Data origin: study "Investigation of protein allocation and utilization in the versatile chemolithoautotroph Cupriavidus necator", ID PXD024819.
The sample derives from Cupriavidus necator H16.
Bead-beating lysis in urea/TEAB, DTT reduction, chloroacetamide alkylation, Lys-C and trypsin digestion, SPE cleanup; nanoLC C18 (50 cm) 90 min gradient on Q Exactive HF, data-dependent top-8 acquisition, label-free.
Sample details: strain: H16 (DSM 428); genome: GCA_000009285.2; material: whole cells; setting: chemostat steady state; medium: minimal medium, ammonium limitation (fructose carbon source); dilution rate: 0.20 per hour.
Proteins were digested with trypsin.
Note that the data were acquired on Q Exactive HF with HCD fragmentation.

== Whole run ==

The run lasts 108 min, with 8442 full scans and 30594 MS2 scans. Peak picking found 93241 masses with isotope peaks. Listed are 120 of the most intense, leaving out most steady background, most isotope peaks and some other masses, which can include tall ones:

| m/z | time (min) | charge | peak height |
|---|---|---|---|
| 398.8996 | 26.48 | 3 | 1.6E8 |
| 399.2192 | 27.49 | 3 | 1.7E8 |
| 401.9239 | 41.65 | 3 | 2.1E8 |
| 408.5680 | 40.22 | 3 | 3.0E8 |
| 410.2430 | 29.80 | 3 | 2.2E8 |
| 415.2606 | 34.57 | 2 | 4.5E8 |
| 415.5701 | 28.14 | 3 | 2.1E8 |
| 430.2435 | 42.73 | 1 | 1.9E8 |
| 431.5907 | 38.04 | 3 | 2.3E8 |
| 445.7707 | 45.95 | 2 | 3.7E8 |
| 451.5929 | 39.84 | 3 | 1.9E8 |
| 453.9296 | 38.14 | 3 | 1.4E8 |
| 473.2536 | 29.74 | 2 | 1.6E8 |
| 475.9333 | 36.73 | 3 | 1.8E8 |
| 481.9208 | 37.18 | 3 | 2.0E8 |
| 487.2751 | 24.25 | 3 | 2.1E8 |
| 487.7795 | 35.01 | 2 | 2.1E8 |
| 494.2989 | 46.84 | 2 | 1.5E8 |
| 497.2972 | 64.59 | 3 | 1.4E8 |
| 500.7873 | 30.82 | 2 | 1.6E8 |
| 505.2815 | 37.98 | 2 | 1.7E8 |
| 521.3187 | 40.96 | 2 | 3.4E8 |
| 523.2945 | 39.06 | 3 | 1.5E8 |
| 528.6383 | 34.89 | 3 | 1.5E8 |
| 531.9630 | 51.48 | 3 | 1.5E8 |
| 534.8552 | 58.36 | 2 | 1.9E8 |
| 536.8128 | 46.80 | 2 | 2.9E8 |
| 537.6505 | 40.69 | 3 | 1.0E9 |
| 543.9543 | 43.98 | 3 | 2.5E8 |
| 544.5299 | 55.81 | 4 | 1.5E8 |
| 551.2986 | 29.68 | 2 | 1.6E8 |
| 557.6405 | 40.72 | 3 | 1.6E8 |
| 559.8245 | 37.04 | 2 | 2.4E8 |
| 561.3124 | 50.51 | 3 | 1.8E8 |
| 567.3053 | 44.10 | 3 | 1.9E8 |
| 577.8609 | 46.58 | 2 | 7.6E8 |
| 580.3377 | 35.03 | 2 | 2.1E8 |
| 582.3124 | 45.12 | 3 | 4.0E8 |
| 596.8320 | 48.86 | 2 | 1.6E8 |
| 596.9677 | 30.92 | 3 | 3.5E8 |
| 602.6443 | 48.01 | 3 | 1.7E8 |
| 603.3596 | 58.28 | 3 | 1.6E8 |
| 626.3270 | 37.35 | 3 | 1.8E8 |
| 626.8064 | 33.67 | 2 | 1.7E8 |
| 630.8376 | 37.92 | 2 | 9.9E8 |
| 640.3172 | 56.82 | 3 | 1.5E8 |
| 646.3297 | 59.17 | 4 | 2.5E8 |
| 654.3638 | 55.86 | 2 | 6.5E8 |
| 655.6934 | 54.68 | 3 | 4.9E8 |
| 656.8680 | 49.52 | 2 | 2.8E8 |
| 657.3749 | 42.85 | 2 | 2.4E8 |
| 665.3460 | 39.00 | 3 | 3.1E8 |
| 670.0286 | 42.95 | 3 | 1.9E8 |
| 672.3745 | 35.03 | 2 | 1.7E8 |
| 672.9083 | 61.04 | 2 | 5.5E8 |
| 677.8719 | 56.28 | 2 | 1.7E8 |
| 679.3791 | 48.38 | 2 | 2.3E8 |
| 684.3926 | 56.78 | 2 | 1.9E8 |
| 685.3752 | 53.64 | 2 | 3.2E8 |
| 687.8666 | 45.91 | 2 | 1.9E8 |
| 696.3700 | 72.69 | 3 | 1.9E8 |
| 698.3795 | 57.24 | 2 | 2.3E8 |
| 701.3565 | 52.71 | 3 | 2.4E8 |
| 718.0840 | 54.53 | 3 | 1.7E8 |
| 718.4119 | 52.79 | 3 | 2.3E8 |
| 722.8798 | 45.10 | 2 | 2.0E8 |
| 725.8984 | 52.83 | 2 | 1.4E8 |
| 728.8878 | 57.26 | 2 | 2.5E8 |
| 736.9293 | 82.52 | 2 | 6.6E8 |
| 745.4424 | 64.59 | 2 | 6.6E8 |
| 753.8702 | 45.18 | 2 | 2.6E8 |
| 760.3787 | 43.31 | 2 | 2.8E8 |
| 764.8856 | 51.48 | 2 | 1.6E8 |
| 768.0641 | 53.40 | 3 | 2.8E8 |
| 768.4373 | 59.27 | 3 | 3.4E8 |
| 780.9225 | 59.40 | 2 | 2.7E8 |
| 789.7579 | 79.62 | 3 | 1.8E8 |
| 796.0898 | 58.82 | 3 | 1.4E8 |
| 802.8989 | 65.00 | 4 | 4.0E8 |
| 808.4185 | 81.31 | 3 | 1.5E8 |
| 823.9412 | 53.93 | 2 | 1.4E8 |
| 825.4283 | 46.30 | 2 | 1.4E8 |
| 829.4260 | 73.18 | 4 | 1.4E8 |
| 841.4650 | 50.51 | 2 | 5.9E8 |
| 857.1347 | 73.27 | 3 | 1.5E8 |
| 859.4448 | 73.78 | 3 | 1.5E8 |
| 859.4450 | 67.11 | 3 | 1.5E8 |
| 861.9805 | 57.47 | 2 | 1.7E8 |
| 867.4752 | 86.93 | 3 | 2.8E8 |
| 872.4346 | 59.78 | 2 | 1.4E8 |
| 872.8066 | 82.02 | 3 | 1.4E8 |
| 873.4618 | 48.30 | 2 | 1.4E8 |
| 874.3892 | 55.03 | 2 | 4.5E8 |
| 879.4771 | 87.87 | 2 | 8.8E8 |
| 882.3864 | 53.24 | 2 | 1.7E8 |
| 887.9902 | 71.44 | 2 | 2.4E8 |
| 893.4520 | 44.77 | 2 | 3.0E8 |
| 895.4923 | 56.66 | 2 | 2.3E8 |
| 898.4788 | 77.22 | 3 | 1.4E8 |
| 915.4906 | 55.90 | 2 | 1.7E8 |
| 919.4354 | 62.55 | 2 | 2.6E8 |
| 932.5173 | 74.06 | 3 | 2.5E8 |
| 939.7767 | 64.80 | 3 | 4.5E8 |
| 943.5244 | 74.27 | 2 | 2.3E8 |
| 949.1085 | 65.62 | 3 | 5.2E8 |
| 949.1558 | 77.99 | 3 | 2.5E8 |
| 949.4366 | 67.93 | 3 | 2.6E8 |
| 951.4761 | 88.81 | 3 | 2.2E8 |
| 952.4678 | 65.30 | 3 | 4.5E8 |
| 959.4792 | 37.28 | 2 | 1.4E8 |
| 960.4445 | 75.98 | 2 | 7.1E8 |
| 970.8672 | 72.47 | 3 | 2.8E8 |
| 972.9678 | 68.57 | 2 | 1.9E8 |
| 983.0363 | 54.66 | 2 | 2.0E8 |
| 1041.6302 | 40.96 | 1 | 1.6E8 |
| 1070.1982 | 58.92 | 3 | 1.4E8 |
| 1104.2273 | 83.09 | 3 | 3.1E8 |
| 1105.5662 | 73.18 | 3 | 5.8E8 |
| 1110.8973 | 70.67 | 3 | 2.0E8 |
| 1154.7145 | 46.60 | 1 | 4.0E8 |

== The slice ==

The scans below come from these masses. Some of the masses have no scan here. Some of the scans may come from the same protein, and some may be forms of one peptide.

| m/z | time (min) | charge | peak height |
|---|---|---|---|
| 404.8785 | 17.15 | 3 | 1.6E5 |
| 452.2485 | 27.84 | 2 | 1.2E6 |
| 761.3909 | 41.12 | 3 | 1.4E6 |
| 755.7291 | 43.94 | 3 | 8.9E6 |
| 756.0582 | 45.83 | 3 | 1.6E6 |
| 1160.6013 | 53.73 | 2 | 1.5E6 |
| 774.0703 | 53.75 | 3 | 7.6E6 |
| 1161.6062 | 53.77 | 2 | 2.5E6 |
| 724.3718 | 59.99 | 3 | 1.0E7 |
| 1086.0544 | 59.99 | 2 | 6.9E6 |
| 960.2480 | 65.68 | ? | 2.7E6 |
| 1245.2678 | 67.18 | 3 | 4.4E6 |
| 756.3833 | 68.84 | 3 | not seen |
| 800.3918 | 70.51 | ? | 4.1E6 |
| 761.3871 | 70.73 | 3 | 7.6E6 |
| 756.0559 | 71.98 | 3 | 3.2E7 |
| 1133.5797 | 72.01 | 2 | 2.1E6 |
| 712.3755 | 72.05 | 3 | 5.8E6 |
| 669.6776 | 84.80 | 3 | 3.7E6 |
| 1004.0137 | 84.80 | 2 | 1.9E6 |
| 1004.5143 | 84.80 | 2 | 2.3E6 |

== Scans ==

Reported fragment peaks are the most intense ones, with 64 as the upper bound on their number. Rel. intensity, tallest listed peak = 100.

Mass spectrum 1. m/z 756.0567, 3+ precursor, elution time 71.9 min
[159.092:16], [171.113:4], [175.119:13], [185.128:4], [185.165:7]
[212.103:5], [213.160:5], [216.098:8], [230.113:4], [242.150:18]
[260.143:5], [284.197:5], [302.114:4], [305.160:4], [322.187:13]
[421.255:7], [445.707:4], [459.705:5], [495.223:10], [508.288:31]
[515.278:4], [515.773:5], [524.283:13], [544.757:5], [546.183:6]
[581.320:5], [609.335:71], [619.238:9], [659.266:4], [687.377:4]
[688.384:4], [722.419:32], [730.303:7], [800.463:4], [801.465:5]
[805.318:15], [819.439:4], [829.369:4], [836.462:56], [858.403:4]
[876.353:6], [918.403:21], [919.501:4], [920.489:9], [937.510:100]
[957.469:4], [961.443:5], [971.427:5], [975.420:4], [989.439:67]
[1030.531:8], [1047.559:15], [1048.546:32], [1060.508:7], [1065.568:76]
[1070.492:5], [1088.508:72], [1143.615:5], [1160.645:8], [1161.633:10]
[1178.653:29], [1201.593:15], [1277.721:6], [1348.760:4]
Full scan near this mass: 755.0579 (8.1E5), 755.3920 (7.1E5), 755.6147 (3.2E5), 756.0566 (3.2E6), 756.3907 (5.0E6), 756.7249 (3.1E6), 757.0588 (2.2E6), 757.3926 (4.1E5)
Rank 1: MKDEDWLAVIQTNLTSVFR
Assignment confidence: very strong
Close rivals: none found
Protein: 3-oxoacyl-[acyl-carrier-protein] reductase (fabG, Q0K8M1)
Peak identities:
159.092	imm(W)
171.113	internal AV
175.119	y1
185.128	internal LA
185.165	internal VI-CO
212.103	internal QT-H2O
213.160	internal VI
216.098	internal TN
230.113	internal QT
242.150	internal IQ
260.143	b2
284.197	internal LAV
302.114	internal DW
305.160	y2-NH3
322.187	y2
421.255	y3
459.705	b7++
495.223	b8++
508.288	y4
524.283	y9-H2O++
544.757	b9++
546.183	internal DEDW
581.320	y10-NH3++
609.335	y5
619.238	b5
722.419	y6
805.318	b6
819.439	y7-NH3
836.462	y7
918.403	b7
919.501	y8-H2O
920.489	y8-NH3
937.510	y8
961.443	a8
971.427	b8-H2O
989.439	b8
1047.559	y9-H2O
1048.546	y9-NH3
1060.508	a9
1065.568	y9
1070.492	b9-H2O
1088.508	b9
1160.645	y10-H2O
1161.633	y10-NH3
1178.653	y10
1201.593	b10
1277.721	y11
1348.760	y12

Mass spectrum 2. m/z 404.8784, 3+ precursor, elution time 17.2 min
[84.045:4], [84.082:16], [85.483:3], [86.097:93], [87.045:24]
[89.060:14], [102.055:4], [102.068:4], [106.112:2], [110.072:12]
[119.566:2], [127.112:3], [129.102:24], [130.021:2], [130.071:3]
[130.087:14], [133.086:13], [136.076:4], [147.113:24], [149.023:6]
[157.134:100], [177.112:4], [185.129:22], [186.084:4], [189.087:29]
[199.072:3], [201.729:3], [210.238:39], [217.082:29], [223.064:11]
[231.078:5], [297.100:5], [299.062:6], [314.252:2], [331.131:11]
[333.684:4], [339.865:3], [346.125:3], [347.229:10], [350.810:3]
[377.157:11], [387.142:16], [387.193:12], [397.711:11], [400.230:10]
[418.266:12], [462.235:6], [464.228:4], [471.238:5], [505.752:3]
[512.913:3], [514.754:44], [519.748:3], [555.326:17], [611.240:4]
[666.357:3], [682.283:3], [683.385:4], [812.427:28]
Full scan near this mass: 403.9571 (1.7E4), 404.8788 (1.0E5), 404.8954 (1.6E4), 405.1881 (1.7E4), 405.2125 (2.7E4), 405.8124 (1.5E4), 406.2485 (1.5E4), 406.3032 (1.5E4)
Rank 1: ALSEEQHASLK
Assignment confidence: very strong
Close rivals: none found
Protein: 3-oxoacyl-[acyl-carrier-protein] reductase (fabG, Q0K8M1)
Peak identities:
84.045	imm(E-H2O)
84.082	imm(K-NH3)
86.097	imm(L/I)
102.055	imm(E)
110.072	imm(H)
129.102	y1-H2O
130.087	y1-NH3
147.113	y1
157.134	a2
185.129	b2
189.087	internal SE-CO
199.072	internal SE-H2O
217.082	internal SE
333.684	y6-NH3++
346.125	internal SEE
347.229	y3
397.711	y7-H2O++
418.266	y4
462.235	y8-H2O++
471.238	y8++
505.752	y9-H2O++
514.754	y9++
555.326	y5
666.357	y6-NH3
683.385	y6
812.427	y7

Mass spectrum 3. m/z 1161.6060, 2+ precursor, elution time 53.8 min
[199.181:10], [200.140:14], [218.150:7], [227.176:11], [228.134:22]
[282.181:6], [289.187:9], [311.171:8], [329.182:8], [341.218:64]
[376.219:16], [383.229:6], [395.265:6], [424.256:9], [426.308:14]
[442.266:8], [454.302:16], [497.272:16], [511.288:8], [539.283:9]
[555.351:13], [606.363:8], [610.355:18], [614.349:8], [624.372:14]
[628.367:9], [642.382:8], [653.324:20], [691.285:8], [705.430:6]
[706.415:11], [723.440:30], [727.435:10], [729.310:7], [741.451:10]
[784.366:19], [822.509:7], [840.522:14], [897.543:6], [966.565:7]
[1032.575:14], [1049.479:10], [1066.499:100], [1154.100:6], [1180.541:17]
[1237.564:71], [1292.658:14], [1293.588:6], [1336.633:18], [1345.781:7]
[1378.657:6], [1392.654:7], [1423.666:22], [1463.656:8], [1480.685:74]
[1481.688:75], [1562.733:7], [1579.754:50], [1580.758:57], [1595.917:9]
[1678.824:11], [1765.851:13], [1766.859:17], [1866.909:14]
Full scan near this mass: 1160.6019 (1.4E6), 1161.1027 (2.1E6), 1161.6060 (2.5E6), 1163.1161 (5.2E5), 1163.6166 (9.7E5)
Rank 1: IINITSVVGSVGNPGQMNYSAAK with an M+2 precursor
Assignment confidence: very strong
Close rivals: none found
Protein: 3-oxoacyl-[acyl-carrier-protein] reductase (fabG, Q0K8M1)
Peak identities:
199.181	a2
200.140	y2-H2O
218.150	y2
227.176	b2
228.134	internal IN
289.187	y3
311.171	internal NIT-H2O
329.182	internal NIT
341.218	b3
376.219	y4
426.308	a4
442.266	internal INIT
454.302	b4
539.283	y5
555.351	b5
624.372	b6-H2O
642.382	b6
653.324	y6
691.285	internal PGQMNY
723.440	b7-H2O
741.451	b7
784.366	y7
822.509	b8-H2O
840.522	b8
897.543	b9
966.565	b10-H2O
1049.479	y10-NH3
1066.499	y10
1180.541	y11
1237.564	y12
1336.633	y13
1423.666	y14
1463.656	y15-NH3
1480.685	y15
1481.688	y15 isotope
1562.733	y16-NH3
1579.754	y16
1580.758	y16 isotope
1678.824	y17
1765.851	y18
1766.859	y18 isotope
1866.909	y19

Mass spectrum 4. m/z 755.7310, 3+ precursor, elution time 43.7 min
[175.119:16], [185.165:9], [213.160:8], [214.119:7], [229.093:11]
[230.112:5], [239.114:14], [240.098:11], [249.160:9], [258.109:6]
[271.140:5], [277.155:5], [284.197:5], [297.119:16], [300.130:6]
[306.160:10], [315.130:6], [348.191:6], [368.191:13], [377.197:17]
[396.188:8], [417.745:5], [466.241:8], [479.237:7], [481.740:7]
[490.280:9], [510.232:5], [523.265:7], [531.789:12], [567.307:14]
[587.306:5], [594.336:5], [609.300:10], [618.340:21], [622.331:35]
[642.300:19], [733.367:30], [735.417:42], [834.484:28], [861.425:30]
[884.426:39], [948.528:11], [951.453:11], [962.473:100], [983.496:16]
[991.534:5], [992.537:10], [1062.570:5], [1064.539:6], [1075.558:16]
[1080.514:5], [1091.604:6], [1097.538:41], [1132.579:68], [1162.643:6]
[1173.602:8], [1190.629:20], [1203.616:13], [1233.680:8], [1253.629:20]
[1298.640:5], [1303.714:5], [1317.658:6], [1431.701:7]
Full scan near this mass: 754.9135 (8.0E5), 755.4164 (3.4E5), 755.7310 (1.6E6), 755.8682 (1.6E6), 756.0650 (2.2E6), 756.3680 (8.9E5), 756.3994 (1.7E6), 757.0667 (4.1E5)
Rank 1: THGGIGVLVNNAGITQDQLAMR
Assignment confidence: very strong
Close rivals: none found
Protein: 3-oxoacyl-[acyl-carrier-protein] reductase (fabG, Q0K8M1)
Peak identities:
175.119	y1
185.165	internal VL-CO
213.160	internal VL
214.119	internal VN
229.093	internal NN
230.112	internal TQ
239.114	b2
300.130	internal NNA
306.160	y2
377.197	y3
417.745	b9++
466.241	b5
481.740	y8++
490.280	y4
523.265	b6
531.789	b11++
567.307	b12++
587.306	b13-NH3++
594.336	a7
618.340	y5
622.331	b7
733.367	y6
735.417	b8
834.484	b9
861.425	y7
948.528	b10
962.473	y8
1062.570	b11
1075.558	y9
1132.579	y10
1173.602	b13-NH3
1190.629	b13
1203.616	y11
1303.714	b14
1317.658	y12
1431.701	y13

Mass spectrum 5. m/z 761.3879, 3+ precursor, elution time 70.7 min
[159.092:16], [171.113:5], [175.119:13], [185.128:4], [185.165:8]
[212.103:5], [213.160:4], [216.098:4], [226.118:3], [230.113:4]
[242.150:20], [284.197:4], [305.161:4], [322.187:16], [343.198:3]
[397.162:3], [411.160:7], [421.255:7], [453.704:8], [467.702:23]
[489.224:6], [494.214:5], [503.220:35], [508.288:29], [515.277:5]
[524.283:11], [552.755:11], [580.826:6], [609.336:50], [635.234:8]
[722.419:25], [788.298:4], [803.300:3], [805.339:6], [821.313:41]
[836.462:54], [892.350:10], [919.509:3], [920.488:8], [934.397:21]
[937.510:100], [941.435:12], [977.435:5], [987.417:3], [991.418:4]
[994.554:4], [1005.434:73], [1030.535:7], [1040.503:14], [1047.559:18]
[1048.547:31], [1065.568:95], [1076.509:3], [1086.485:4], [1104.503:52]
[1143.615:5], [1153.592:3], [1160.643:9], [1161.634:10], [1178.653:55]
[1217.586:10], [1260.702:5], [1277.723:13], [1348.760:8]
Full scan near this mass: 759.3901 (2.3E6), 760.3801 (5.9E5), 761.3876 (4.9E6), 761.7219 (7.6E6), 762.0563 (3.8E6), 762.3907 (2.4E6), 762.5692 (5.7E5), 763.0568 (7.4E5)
Relative to scan 1, this peptide measures about 15.99 Da heavier. Shared peaks include scan 1's y5, y6, y7, y8, y9, y10, y11 and y12. Shifted by that mass, divided by the ion's charge: that scan's b5 to 635.234, b6 to 821.313, b7 to 934.397, b7++ to 467.702, b8 to 1005.434.
Rank 1: M(ox)KDEDWLAVIQTNLTSVFR
Assignment confidence: very strong
Close rivals: none found
Protein: 3-oxoacyl-[acyl-carrier-protein] reductase (fabG, Q0K8M1)
Peak identities:
159.092	imm(W)
171.113	internal AV
175.119	y1
185.128	internal LA
185.165	internal VI-CO
212.103	internal QT-H2O
213.160	internal VI
216.098	internal TN
230.113	internal QT
242.150	internal IQ
284.197	internal LAV
305.161	y2-NH3
322.187	y2
343.198	internal IQT
411.160	b6++
421.255	y3
467.702	b7++
494.214	b8-H2O++
503.220	b8++
508.288	y4
524.283	y9-H2O++
552.755	b9++
580.826	y10-H2O++
609.336	y5
635.234	b5
722.419	y6
803.300	b6-H2O
821.313	b6
836.462	y7
920.488	y8-NH3
934.397	b7
937.510	y8
941.435	b8-CH4SO
977.435	a8
987.417	b8-H2O
1005.434	b8
1040.503	b9-CH4SO
1047.559	y9-H2O
1048.547	y9-NH3
1065.568	y9
1076.509	a9
1086.485	b9-H2O
1104.503	b9
1153.592	b10-CH4SO
1160.643	y10-H2O
1161.634	y10-NH3
1178.653	y10
1217.586	b10
1260.702	y11-NH3
1277.723	y11
1348.760	y12

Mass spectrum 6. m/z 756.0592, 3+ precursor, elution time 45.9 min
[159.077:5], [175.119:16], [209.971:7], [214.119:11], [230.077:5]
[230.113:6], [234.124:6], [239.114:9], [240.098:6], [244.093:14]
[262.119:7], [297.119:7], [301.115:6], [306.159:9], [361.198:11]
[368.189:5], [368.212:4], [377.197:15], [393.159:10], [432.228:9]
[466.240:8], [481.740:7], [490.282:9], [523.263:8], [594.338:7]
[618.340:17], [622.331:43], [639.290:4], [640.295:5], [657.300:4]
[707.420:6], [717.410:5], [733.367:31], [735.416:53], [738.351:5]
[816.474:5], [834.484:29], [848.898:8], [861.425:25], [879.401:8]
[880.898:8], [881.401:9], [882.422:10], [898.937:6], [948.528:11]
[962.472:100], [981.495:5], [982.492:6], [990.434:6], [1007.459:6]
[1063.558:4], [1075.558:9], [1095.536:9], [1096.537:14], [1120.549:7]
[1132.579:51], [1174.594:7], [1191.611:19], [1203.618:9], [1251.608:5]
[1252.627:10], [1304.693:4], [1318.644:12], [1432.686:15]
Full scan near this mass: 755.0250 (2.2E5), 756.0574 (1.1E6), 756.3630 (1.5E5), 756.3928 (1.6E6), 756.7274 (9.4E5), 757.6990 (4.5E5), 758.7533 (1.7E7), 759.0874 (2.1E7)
Against scan 4, the neutral mass is about 0.98 Da heavier. Shared peaks include that scan's y5, y6, y7, y8, y8++, y9, y10 and y11. Moved by the same mass: that scan's b11 to 1063.558, b13 to 1191.611, b14 to 1304.693, y12 to 1318.644, y13 to 1432.686.
Rank 1: THGGIGVLVNN(deam)AGITQDQLAMR
Assignment confidence: very strong
Close rivals: none found
Protein: 3-oxoacyl-[acyl-carrier-protein] reductase (fabG, Q0K8M1)
Peak identities:
175.119	y1
214.119	internal VN
230.077	internal NN(deam)
230.113	internal TQ
239.114	b2
244.093	internal QD
301.115	internal NN(deam)A
306.159	y2
368.212	b8++
377.197	y3
466.240	b5
481.740	y8++
490.282	y4
523.263	b6
594.338	a7
618.340	y5
622.331	b7
707.420	a8
717.410	b8-H2O
733.367	y6
735.416	b8
816.474	b9-H2O
834.484	b9
861.425	y7
948.528	b10
962.472	y8
1063.558	b11
1075.558	y9
1132.579	y10
1174.594	b13-NH3
1191.611	b13
1203.618	y11
1304.693	b14
1318.644	y12
1432.686	y13

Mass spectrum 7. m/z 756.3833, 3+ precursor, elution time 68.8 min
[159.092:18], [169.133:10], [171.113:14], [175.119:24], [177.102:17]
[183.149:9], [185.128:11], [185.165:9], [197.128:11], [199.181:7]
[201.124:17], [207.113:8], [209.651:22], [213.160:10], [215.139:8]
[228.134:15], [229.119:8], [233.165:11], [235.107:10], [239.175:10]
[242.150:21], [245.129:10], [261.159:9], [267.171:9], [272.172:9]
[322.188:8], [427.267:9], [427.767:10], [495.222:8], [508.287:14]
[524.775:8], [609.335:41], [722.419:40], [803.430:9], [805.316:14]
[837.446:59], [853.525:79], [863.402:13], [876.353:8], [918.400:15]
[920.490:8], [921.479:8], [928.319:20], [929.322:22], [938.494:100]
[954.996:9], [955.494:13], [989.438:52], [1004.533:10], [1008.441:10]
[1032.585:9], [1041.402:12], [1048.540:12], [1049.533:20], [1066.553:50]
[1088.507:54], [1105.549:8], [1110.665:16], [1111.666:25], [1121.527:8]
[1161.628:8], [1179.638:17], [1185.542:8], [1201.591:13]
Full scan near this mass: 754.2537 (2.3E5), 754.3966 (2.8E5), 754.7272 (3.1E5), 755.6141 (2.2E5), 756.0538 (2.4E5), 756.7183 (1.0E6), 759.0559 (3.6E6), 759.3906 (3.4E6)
Against scan 1, this peptide measures about 0.98 Da heavier. Recurring here: scan 1's b8++, b9, b10, y1, y2, y4, y5 and y6. Shifted by that mass: scan 1's y7 to 837.446, y8 to 938.494, y9 to 1066.553, y10 to 1179.638.
Rank 1: MKDEDWLAVIQTN(deam)LTSVFR
Assignment confidence: very strong
Close rivals: none found
Protein: 3-oxoacyl-[acyl-carrier-protein] reductase (fabG, Q0K8M1)
Peak identities:
159.092	imm(W)
171.113	internal AV
175.119	y1
185.128	internal LA
185.165	internal VI-CO
197.128	internal LT-H2O
201.124	internal N(deam)L-CO
213.160	internal VI
215.139	internal LT
229.119	internal N(deam)L
242.150	internal IQ
322.188	y2
495.222	b8++
508.287	y4
524.775	y9-H2O++
609.335	y5
722.419	y6
805.316	b6
837.446	y7
918.400	b7
920.490	y8-H2O
938.494	y8
989.438	b8
1048.540	y9-H2O
1049.533	y9-NH3
1066.553	y9
1088.507	b9
1161.628	y10-H2O
1179.638	y10
1201.591	b10

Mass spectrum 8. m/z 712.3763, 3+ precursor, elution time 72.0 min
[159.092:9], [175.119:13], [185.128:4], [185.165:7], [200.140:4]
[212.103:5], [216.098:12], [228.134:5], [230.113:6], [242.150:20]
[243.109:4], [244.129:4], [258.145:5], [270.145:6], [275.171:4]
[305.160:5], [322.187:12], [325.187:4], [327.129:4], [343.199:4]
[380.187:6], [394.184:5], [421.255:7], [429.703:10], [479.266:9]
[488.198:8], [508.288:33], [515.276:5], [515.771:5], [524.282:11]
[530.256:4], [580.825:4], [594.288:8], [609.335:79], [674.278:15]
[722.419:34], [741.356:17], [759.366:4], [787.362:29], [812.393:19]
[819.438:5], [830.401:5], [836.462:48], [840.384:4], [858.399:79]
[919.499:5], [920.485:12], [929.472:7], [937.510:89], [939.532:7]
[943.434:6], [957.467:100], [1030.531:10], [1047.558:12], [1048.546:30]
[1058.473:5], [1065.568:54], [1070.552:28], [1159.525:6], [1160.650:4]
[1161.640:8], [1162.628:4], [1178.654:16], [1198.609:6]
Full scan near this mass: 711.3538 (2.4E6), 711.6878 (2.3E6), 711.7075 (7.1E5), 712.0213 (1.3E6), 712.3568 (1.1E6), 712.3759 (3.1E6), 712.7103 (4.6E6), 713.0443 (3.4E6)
Relative to scan 1, the neutral mass is about 131.04 Da lighter. The peaks in common include scan 1's y3, y4, y5, y6, y7, y8, y9 and y10. Shifted by that mass, divided by the ion's charge: that scan's b5 to 488.198 (b4 here), b6 to 674.278 (b5 here), b7 to 787.362 (b6 here), b7++ to 394.184 (b6++ here), b8 to 858.399 (b7 here).
Rank 1: KDEDWLAVIQTNLTSVFR
Assignment confidence: very strong
Close rivals: none found
Protein: 3-oxoacyl-[acyl-carrier-protein] reductase (fabG, Q0K8M1)
Peak identities:
159.092	imm(W)
175.119	y1
185.128	internal LA
200.140	internal NL-CO
212.103	internal QT-H2O
216.098	internal TN
228.134	internal NL
230.113	internal QT
242.150	internal IQ
244.129	b2
305.160	y2-NH3
322.187	y2
325.187	internal IQT-H2O
343.199	internal IQT
394.184	b6++
421.255	y3
429.703	b7++
488.198	b4
508.288	y4
524.282	y9-H2O++
580.825	y10-H2O++
609.335	y5
674.278	b5
722.419	y6
759.366	a6
787.362	b6
819.438	y7-NH3
830.401	a7
836.462	y7
840.384	b7-H2O
858.399	b7
919.499	y8-H2O
920.485	y8-NH3
929.472	a8
937.510	y8
957.467	b8
1047.558	y9-H2O
1048.546	y9-NH3
1065.568	y9
1070.552	b9
1160.650	y10-H2O
1178.654	y10
1198.609	b10

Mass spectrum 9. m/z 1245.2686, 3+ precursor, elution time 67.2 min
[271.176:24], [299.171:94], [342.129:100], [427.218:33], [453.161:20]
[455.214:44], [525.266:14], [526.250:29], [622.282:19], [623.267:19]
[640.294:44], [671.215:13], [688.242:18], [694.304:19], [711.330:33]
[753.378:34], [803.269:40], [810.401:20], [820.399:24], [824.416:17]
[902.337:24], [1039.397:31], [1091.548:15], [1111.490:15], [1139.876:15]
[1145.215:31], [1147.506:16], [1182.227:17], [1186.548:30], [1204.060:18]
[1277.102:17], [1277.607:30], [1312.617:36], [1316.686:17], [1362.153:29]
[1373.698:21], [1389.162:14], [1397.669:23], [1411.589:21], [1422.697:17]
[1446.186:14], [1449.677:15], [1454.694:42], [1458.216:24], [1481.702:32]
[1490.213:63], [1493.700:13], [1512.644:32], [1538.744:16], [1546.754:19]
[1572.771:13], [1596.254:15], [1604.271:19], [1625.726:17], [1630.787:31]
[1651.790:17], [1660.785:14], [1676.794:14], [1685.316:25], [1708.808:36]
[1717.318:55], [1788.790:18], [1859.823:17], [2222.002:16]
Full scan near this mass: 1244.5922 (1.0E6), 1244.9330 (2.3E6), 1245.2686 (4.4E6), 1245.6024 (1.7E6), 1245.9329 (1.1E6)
Rank 1: LGQPEDIANAVAFLAGPHAAYITGTTLHVNGGM(ox)YMN(deam) with an M+2 precursor
Assignment confidence: weak
Close rivals: LGQPEDIANAVAFLAGPHAAYITGTTLHVN(deam)GGM(ox)YMN with an M+2 precursor (weak)
Protein: 3-oxoacyl-[acyl-carrier-protein] reductase (fabG, Q0K8M1)
Peak identities for the leading candidate:
271.176	a3
299.171	b3
342.129	internal PED
455.214	internal PEDI
525.266	b5
526.250	internal PEDIA
622.282	b6-H2O
623.267	b6-NH3
640.294	b6
753.378	b7
803.269	y7
824.416	b8
902.337	y8
1039.397	y9
1145.215	y33+++
1277.102	y24++
1277.607	y24++ isotope
1312.617	y25++
1362.153	y26++
1389.162	y27-NH3++
1397.669	y27++
1411.589	y13
1422.697	y28-CH4SO++
1446.186	y28-NH3++
1454.694	y28++
1458.216	y29-CH4SO++
1481.702	y29-NH3++
1490.213	y29++
1512.644	y14
1546.754	y30++
1604.271	y31++
1625.726	y15
1685.316	y33-CH4SO++
1708.808	y33-NH3++
1717.318	y33++
1788.790	y16
1859.823	y17
2222.002	y21

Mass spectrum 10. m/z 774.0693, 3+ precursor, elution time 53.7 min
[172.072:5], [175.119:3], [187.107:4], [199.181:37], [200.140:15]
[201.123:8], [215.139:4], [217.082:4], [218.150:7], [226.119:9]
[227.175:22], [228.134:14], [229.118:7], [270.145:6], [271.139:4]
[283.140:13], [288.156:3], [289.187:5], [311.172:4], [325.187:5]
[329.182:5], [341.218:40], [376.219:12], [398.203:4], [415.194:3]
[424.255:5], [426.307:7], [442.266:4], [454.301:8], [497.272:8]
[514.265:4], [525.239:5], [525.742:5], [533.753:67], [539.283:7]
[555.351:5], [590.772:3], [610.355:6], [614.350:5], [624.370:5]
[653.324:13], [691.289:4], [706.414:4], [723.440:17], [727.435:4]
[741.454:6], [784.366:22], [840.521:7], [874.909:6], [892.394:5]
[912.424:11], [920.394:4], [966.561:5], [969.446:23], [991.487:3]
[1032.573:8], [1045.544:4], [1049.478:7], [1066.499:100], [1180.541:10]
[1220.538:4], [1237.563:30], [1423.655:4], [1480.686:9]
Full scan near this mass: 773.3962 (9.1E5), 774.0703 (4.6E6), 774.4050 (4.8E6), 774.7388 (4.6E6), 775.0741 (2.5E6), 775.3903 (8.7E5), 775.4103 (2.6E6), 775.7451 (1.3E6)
Rank 1: IINITSVVGSVGNPGQMNYSAAK
Assignment confidence: very strong
Close rivals: none found
Protein: 3-oxoacyl-[acyl-carrier-protein] reductase (fabG, Q0K8M1)
Peak identities:
172.072	internal GN
187.107	internal SV
199.181	a2
200.140	y2-H2O
201.123	y2-NH3
215.139	internal IT
218.150	y2
227.175	b2
228.134	internal IN
270.145	y5++
271.139	internal VGN
283.140	internal PGQ
288.156	internal TSV
289.187	y3
311.172	internal NIT-H2O
329.182	internal NIT
341.218	b3
376.219	y4
426.307	a4
442.266	internal INIT
454.301	b4
525.239	y10-NH3++
525.742	y10-NH3++ isotope
533.753	y10++
539.283	y5
555.351	b5
590.772	y11++
624.370	b6-H2O
653.324	y6
691.289	internal PGQMNY
723.440	b7-H2O
741.454	b7
784.366	y7
840.521	b8
874.909	y18-NH3++
912.424	y8
966.561	b10-H2O
969.446	y9
1049.478	y10-NH3
1066.499	y10
1180.541	y11
1220.538	y12-NH3
1237.563	y12
1423.655	y14
1480.686	y15

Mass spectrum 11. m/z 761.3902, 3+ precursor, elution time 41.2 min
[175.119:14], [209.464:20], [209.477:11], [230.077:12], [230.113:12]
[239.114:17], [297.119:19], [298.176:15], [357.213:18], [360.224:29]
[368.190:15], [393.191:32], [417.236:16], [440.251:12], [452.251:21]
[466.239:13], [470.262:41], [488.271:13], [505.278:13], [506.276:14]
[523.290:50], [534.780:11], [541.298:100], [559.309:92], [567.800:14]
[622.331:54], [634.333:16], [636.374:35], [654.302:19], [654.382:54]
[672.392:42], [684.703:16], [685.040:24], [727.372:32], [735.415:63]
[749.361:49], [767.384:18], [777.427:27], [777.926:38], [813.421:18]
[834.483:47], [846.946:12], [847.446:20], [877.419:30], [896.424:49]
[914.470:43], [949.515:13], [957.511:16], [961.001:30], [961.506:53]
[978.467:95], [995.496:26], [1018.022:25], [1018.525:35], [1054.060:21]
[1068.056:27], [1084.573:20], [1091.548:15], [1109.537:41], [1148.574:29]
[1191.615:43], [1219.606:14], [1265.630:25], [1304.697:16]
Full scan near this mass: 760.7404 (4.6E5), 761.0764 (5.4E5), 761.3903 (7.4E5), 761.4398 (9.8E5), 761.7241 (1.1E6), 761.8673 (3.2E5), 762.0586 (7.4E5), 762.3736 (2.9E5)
Compared with scan 6, the neutral mass is about 15.99 Da heavier. The peaks in common include scan 6's b2, b5, b7, b8, b9, b13, b14 and y1. Shifted by that mass: that scan's y3 to 393.191, y4 to 506.276, y5 to 634.333, y6 to 749.361, y7 to 877.419.
Rank 1: THGGIGVLVN(deam)NAGITQDQLAM(ox)R
Assignment confidence: moderate
Close rivals: THGGIGVLVNN(deam)AGITQDQLAM(ox)R (very weak)
Protein: 3-oxoacyl-[acyl-carrier-protein] reductase (fabG, Q0K8M1)
Peak identities for the leading candidate:
175.119	y1
239.114	b2
393.191	y3
466.239	b5
506.276	y4
567.800	b12++
622.331	b7
634.333	y5
735.415	b8
749.361	y6
813.421	y7-CH4SO
834.483	b9
877.419	y7
914.470	y8-CH4SO
949.515	b10
978.467	y8
1084.573	y10-CH4SO
1091.548	y9
1148.574	y10
1191.615	b13
1219.606	y11
1304.697	b14

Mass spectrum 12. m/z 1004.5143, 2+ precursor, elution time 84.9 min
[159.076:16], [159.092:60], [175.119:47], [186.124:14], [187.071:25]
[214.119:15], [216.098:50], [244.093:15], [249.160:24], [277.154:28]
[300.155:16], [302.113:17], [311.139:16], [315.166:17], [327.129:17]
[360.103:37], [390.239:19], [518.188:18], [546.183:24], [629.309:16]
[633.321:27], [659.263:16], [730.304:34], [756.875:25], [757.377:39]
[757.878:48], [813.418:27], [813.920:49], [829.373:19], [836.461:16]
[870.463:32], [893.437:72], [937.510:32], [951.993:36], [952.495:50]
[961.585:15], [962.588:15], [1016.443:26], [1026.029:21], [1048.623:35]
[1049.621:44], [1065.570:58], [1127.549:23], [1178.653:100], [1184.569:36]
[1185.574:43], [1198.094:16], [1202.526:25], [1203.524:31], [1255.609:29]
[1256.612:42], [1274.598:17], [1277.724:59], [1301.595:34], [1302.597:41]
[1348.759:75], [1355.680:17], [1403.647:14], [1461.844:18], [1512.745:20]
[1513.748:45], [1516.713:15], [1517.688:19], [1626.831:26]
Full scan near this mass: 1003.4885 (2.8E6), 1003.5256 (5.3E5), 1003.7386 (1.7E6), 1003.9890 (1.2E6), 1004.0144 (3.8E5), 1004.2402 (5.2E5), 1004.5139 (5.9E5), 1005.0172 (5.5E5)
Rank 1: DEDWLAVIQTNLTSVFR with an M+1 precursor
Assignment confidence: very strong
Close rivals: none found
Protein: 3-oxoacyl-[acyl-carrier-protein] reductase (fabG, Q0K8M1)
Peak identities:
159.092	imm(W)
175.119	y1
360.103	b3
518.188	a4
546.183	b4
659.263	b5
730.304	b6
829.373	b7
836.461	y7
937.510	y8
1065.570	y9
1178.653	y10
1277.724	y11
1348.759	y12
1461.844	y13

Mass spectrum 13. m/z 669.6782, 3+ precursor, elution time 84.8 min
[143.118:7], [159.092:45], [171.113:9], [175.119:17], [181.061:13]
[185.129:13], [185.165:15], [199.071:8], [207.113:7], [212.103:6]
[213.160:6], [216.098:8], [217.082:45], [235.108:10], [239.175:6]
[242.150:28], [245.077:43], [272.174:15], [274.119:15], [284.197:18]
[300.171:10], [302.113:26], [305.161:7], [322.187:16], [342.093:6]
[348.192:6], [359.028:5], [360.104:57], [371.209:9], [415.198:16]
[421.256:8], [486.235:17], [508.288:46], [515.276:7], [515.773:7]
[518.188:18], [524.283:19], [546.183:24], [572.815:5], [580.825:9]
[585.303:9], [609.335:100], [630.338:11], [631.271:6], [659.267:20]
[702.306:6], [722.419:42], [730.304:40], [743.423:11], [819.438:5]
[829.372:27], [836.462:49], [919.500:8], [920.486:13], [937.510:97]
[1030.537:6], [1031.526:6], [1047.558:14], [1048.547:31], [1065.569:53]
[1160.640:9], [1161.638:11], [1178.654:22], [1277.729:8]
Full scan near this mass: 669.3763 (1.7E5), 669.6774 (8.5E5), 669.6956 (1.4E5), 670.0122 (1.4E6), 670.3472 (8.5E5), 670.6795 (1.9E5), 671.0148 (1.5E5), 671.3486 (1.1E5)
Compared with scan 8, this peptide measures about 128.09 Da lighter. Recurring here: scan 8's y3, y4, y5, y6, y7, y8, y9 and y10. Moved by the same mass: that scan's b4 to 360.104 (b3 here), b5 to 546.183 (b4 here), b6 to 659.267 (b5 here), b7 to 730.304 (b6 here), b8 to 829.372 (b7 here).
Rank 1: DEDWLAVIQTNLTSVFR
Assignment confidence: very strong
Close rivals: none found
Protein: 3-oxoacyl-[acyl-carrier-protein] reductase (fabG, Q0K8M1)
Peak identities:
143.118	internal AV-CO
159.092	imm(W)
171.113	internal AV
175.119	y1
185.129	internal LA
185.165	internal VI-CO
213.160	internal VI
216.098	internal TN
217.082	a2
242.150	internal IQ
245.077	b2
272.174	internal WL-CO
274.119	internal DW-CO
284.197	internal LAV
300.171	internal WL
302.113	internal DW
305.161	y2-NH3
322.187	y2
342.093	b3-H2O
360.104	b3
371.209	internal WLA
415.198	internal DWL
421.256	y3
486.235	internal DWLA
508.288	y4
518.188	a4
524.283	y9-H2O++
546.183	b4
580.825	y10-H2O++
609.335	y5
631.271	a5
659.267	b5
702.306	a6
722.419	y6
730.304	b6
819.438	y7-NH3
829.372	b7
836.462	y7
919.500	y8-H2O
920.486	y8-NH3
937.510	y8
1047.558	y9-H2O
1048.547	y9-NH3
1065.569	y9
1160.640	y10-H2O
1161.638	y10-H2O isotope
1178.654	y10
1277.729	y11

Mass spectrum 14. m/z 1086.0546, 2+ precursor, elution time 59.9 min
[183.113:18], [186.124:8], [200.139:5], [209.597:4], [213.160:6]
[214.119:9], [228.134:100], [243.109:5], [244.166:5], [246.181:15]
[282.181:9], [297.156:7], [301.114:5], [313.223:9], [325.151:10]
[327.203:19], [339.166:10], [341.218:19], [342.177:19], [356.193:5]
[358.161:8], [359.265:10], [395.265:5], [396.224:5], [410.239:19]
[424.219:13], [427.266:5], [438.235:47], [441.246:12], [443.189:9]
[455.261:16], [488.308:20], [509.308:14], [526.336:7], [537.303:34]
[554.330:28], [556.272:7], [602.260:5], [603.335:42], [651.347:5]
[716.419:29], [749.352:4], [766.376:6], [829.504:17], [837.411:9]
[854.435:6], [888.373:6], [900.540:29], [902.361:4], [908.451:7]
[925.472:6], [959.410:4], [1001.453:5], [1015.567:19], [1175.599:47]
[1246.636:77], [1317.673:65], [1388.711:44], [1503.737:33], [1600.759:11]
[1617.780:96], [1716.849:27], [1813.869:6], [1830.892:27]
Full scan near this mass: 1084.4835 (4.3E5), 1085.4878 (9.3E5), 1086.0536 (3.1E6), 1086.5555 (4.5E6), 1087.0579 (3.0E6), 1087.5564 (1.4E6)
Rank 1: GAVLNVNDAAAC(cam)DALIDEIVK
Assignment confidence: very strong
Close rivals: none found
Protein: 3-oxoacyl-[acyl-carrier-protein] reductase (fabG, Q0K8M1)
Peak identities:
186.124	internal NV-CO
200.139	a3
213.160	internal VL
214.119	internal NV
228.134	b3
246.181	y2
301.114	internal NDA
313.223	a4
327.203	internal VLN
341.218	b4
358.161	internal IDE
359.265	y3
427.266	a5
438.235	b5-NH3
441.246	internal LNVN
443.189	internal NVND
455.261	b5
488.308	y4
526.336	a6
537.303	b6-NH3
554.330	b6
603.335	y5
651.347	b7-NH3
716.419	y6
766.376	b8-NH3
829.504	y7
837.411	b9-NH3
854.435	b9
900.540	y8
908.451	b10-NH3
925.472	b10
1015.567	y9
1175.599	y10
1246.636	y11
1317.673	y12
1388.711	y13
1503.737	y14
1600.759	y15-NH3
1617.780	y15
1716.849	y16
1813.869	y17-NH3
1830.892	y17

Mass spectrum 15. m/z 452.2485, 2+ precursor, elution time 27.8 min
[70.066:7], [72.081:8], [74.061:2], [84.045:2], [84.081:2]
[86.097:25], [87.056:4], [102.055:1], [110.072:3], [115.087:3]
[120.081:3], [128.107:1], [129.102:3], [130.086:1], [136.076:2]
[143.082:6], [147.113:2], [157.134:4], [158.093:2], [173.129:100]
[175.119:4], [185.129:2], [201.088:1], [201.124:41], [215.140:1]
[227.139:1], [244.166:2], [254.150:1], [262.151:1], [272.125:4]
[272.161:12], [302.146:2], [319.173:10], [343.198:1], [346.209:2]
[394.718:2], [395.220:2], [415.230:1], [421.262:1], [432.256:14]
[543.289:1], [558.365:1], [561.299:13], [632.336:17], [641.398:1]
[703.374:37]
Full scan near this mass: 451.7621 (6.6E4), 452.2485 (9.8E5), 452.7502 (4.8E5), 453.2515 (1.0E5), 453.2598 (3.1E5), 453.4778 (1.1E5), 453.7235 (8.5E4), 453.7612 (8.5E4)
Rank 1: SLAAEIGSR
Assignment confidence: very strong
Close rivals: none found
Protein: 3-oxoacyl-[acyl-carrier-protein] reductase (fabG, Q0K8M1)
Peak identities:
84.045	imm(E-H2O)
86.097	imm(L/I)
102.055	imm(E)
115.087	internal AA-CO
143.082	internal AA
157.134	internal LA-CO
158.093	y1-NH3
173.129	a2
175.119	y1
185.129	internal LA
201.088	internal AE
201.124	b2
244.166	a3
254.150	b3-H2O
262.151	y2
272.125	internal AAE
272.161	b3
302.146	y3-NH3
319.173	y3
343.198	b4
415.230	y4-NH3
432.256	y4
543.289	y5-H2O
561.299	y5
632.336	y6
703.374	y7

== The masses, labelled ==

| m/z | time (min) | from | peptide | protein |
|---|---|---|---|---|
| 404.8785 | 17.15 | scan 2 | ALSEEQHASLK | fabG |
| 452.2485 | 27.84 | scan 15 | SLAAEIGSR | fabG |
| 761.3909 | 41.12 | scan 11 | THGGIGVLVN(deam)NAGITQDQLAM(ox)R (site uncertain) | fabG |
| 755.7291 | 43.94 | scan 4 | THGGIGVLVNNAGITQDQLAMR | fabG |
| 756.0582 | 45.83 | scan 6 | THGGIGVLVNN(deam)AGITQDQLAMR | fabG |
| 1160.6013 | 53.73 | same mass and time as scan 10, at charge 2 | IINITSVVGSVGNPGQMNYSAAK | fabG |
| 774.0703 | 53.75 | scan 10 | IINITSVVGSVGNPGQMNYSAAK | fabG |
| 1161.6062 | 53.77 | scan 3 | IINITSVVGSVGNPGQMNYSAAK with an M+2 precursor | fabG |
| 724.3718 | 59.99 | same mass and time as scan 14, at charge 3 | GAVLNVNDAAAC(cam)DALIDEIVK | fabG |
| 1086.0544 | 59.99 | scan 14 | GAVLNVNDAAAC(cam)DALIDEIVK | fabG |
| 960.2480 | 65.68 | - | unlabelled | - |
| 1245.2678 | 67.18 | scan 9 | LGQPEDIANAVAFLAGPHAAYITGTTLHVNGGM(ox)YMN(deam) with an M+2 precursor (uncertain) | fabG |
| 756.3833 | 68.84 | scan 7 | MKDEDWLAVIQTN(deam)LTSVFR | fabG |
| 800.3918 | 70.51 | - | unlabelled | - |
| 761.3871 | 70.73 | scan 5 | M(ox)KDEDWLAVIQTNLTSVFR | fabG |
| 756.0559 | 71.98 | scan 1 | MKDEDWLAVIQTNLTSVFR | fabG |
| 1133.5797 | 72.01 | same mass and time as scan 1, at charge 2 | MKDEDWLAVIQTNLTSVFR | fabG |
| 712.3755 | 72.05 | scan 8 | KDEDWLAVIQTNLTSVFR | fabG |
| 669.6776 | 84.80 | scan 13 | DEDWLAVIQTNLTSVFR | fabG |
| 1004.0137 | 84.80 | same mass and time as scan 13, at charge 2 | DEDWLAVIQTNLTSVFR | fabG |
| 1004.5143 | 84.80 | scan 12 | DEDWLAVIQTNLTSVFR with an M+1 precursor | fabG |

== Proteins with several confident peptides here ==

- Scans 1, 2, 3, 4, 5, 6, 7, 8, 9, 10, 11, 12, 13, 14 and 15: 9 peptides of 3-oxoacyl-[acyl-carrier-protein] reductase (fabG, Q0K8M1). These scans cover residues 60-121, 138-160, 169-177, 196-206 and 214-249 of its 249 residues.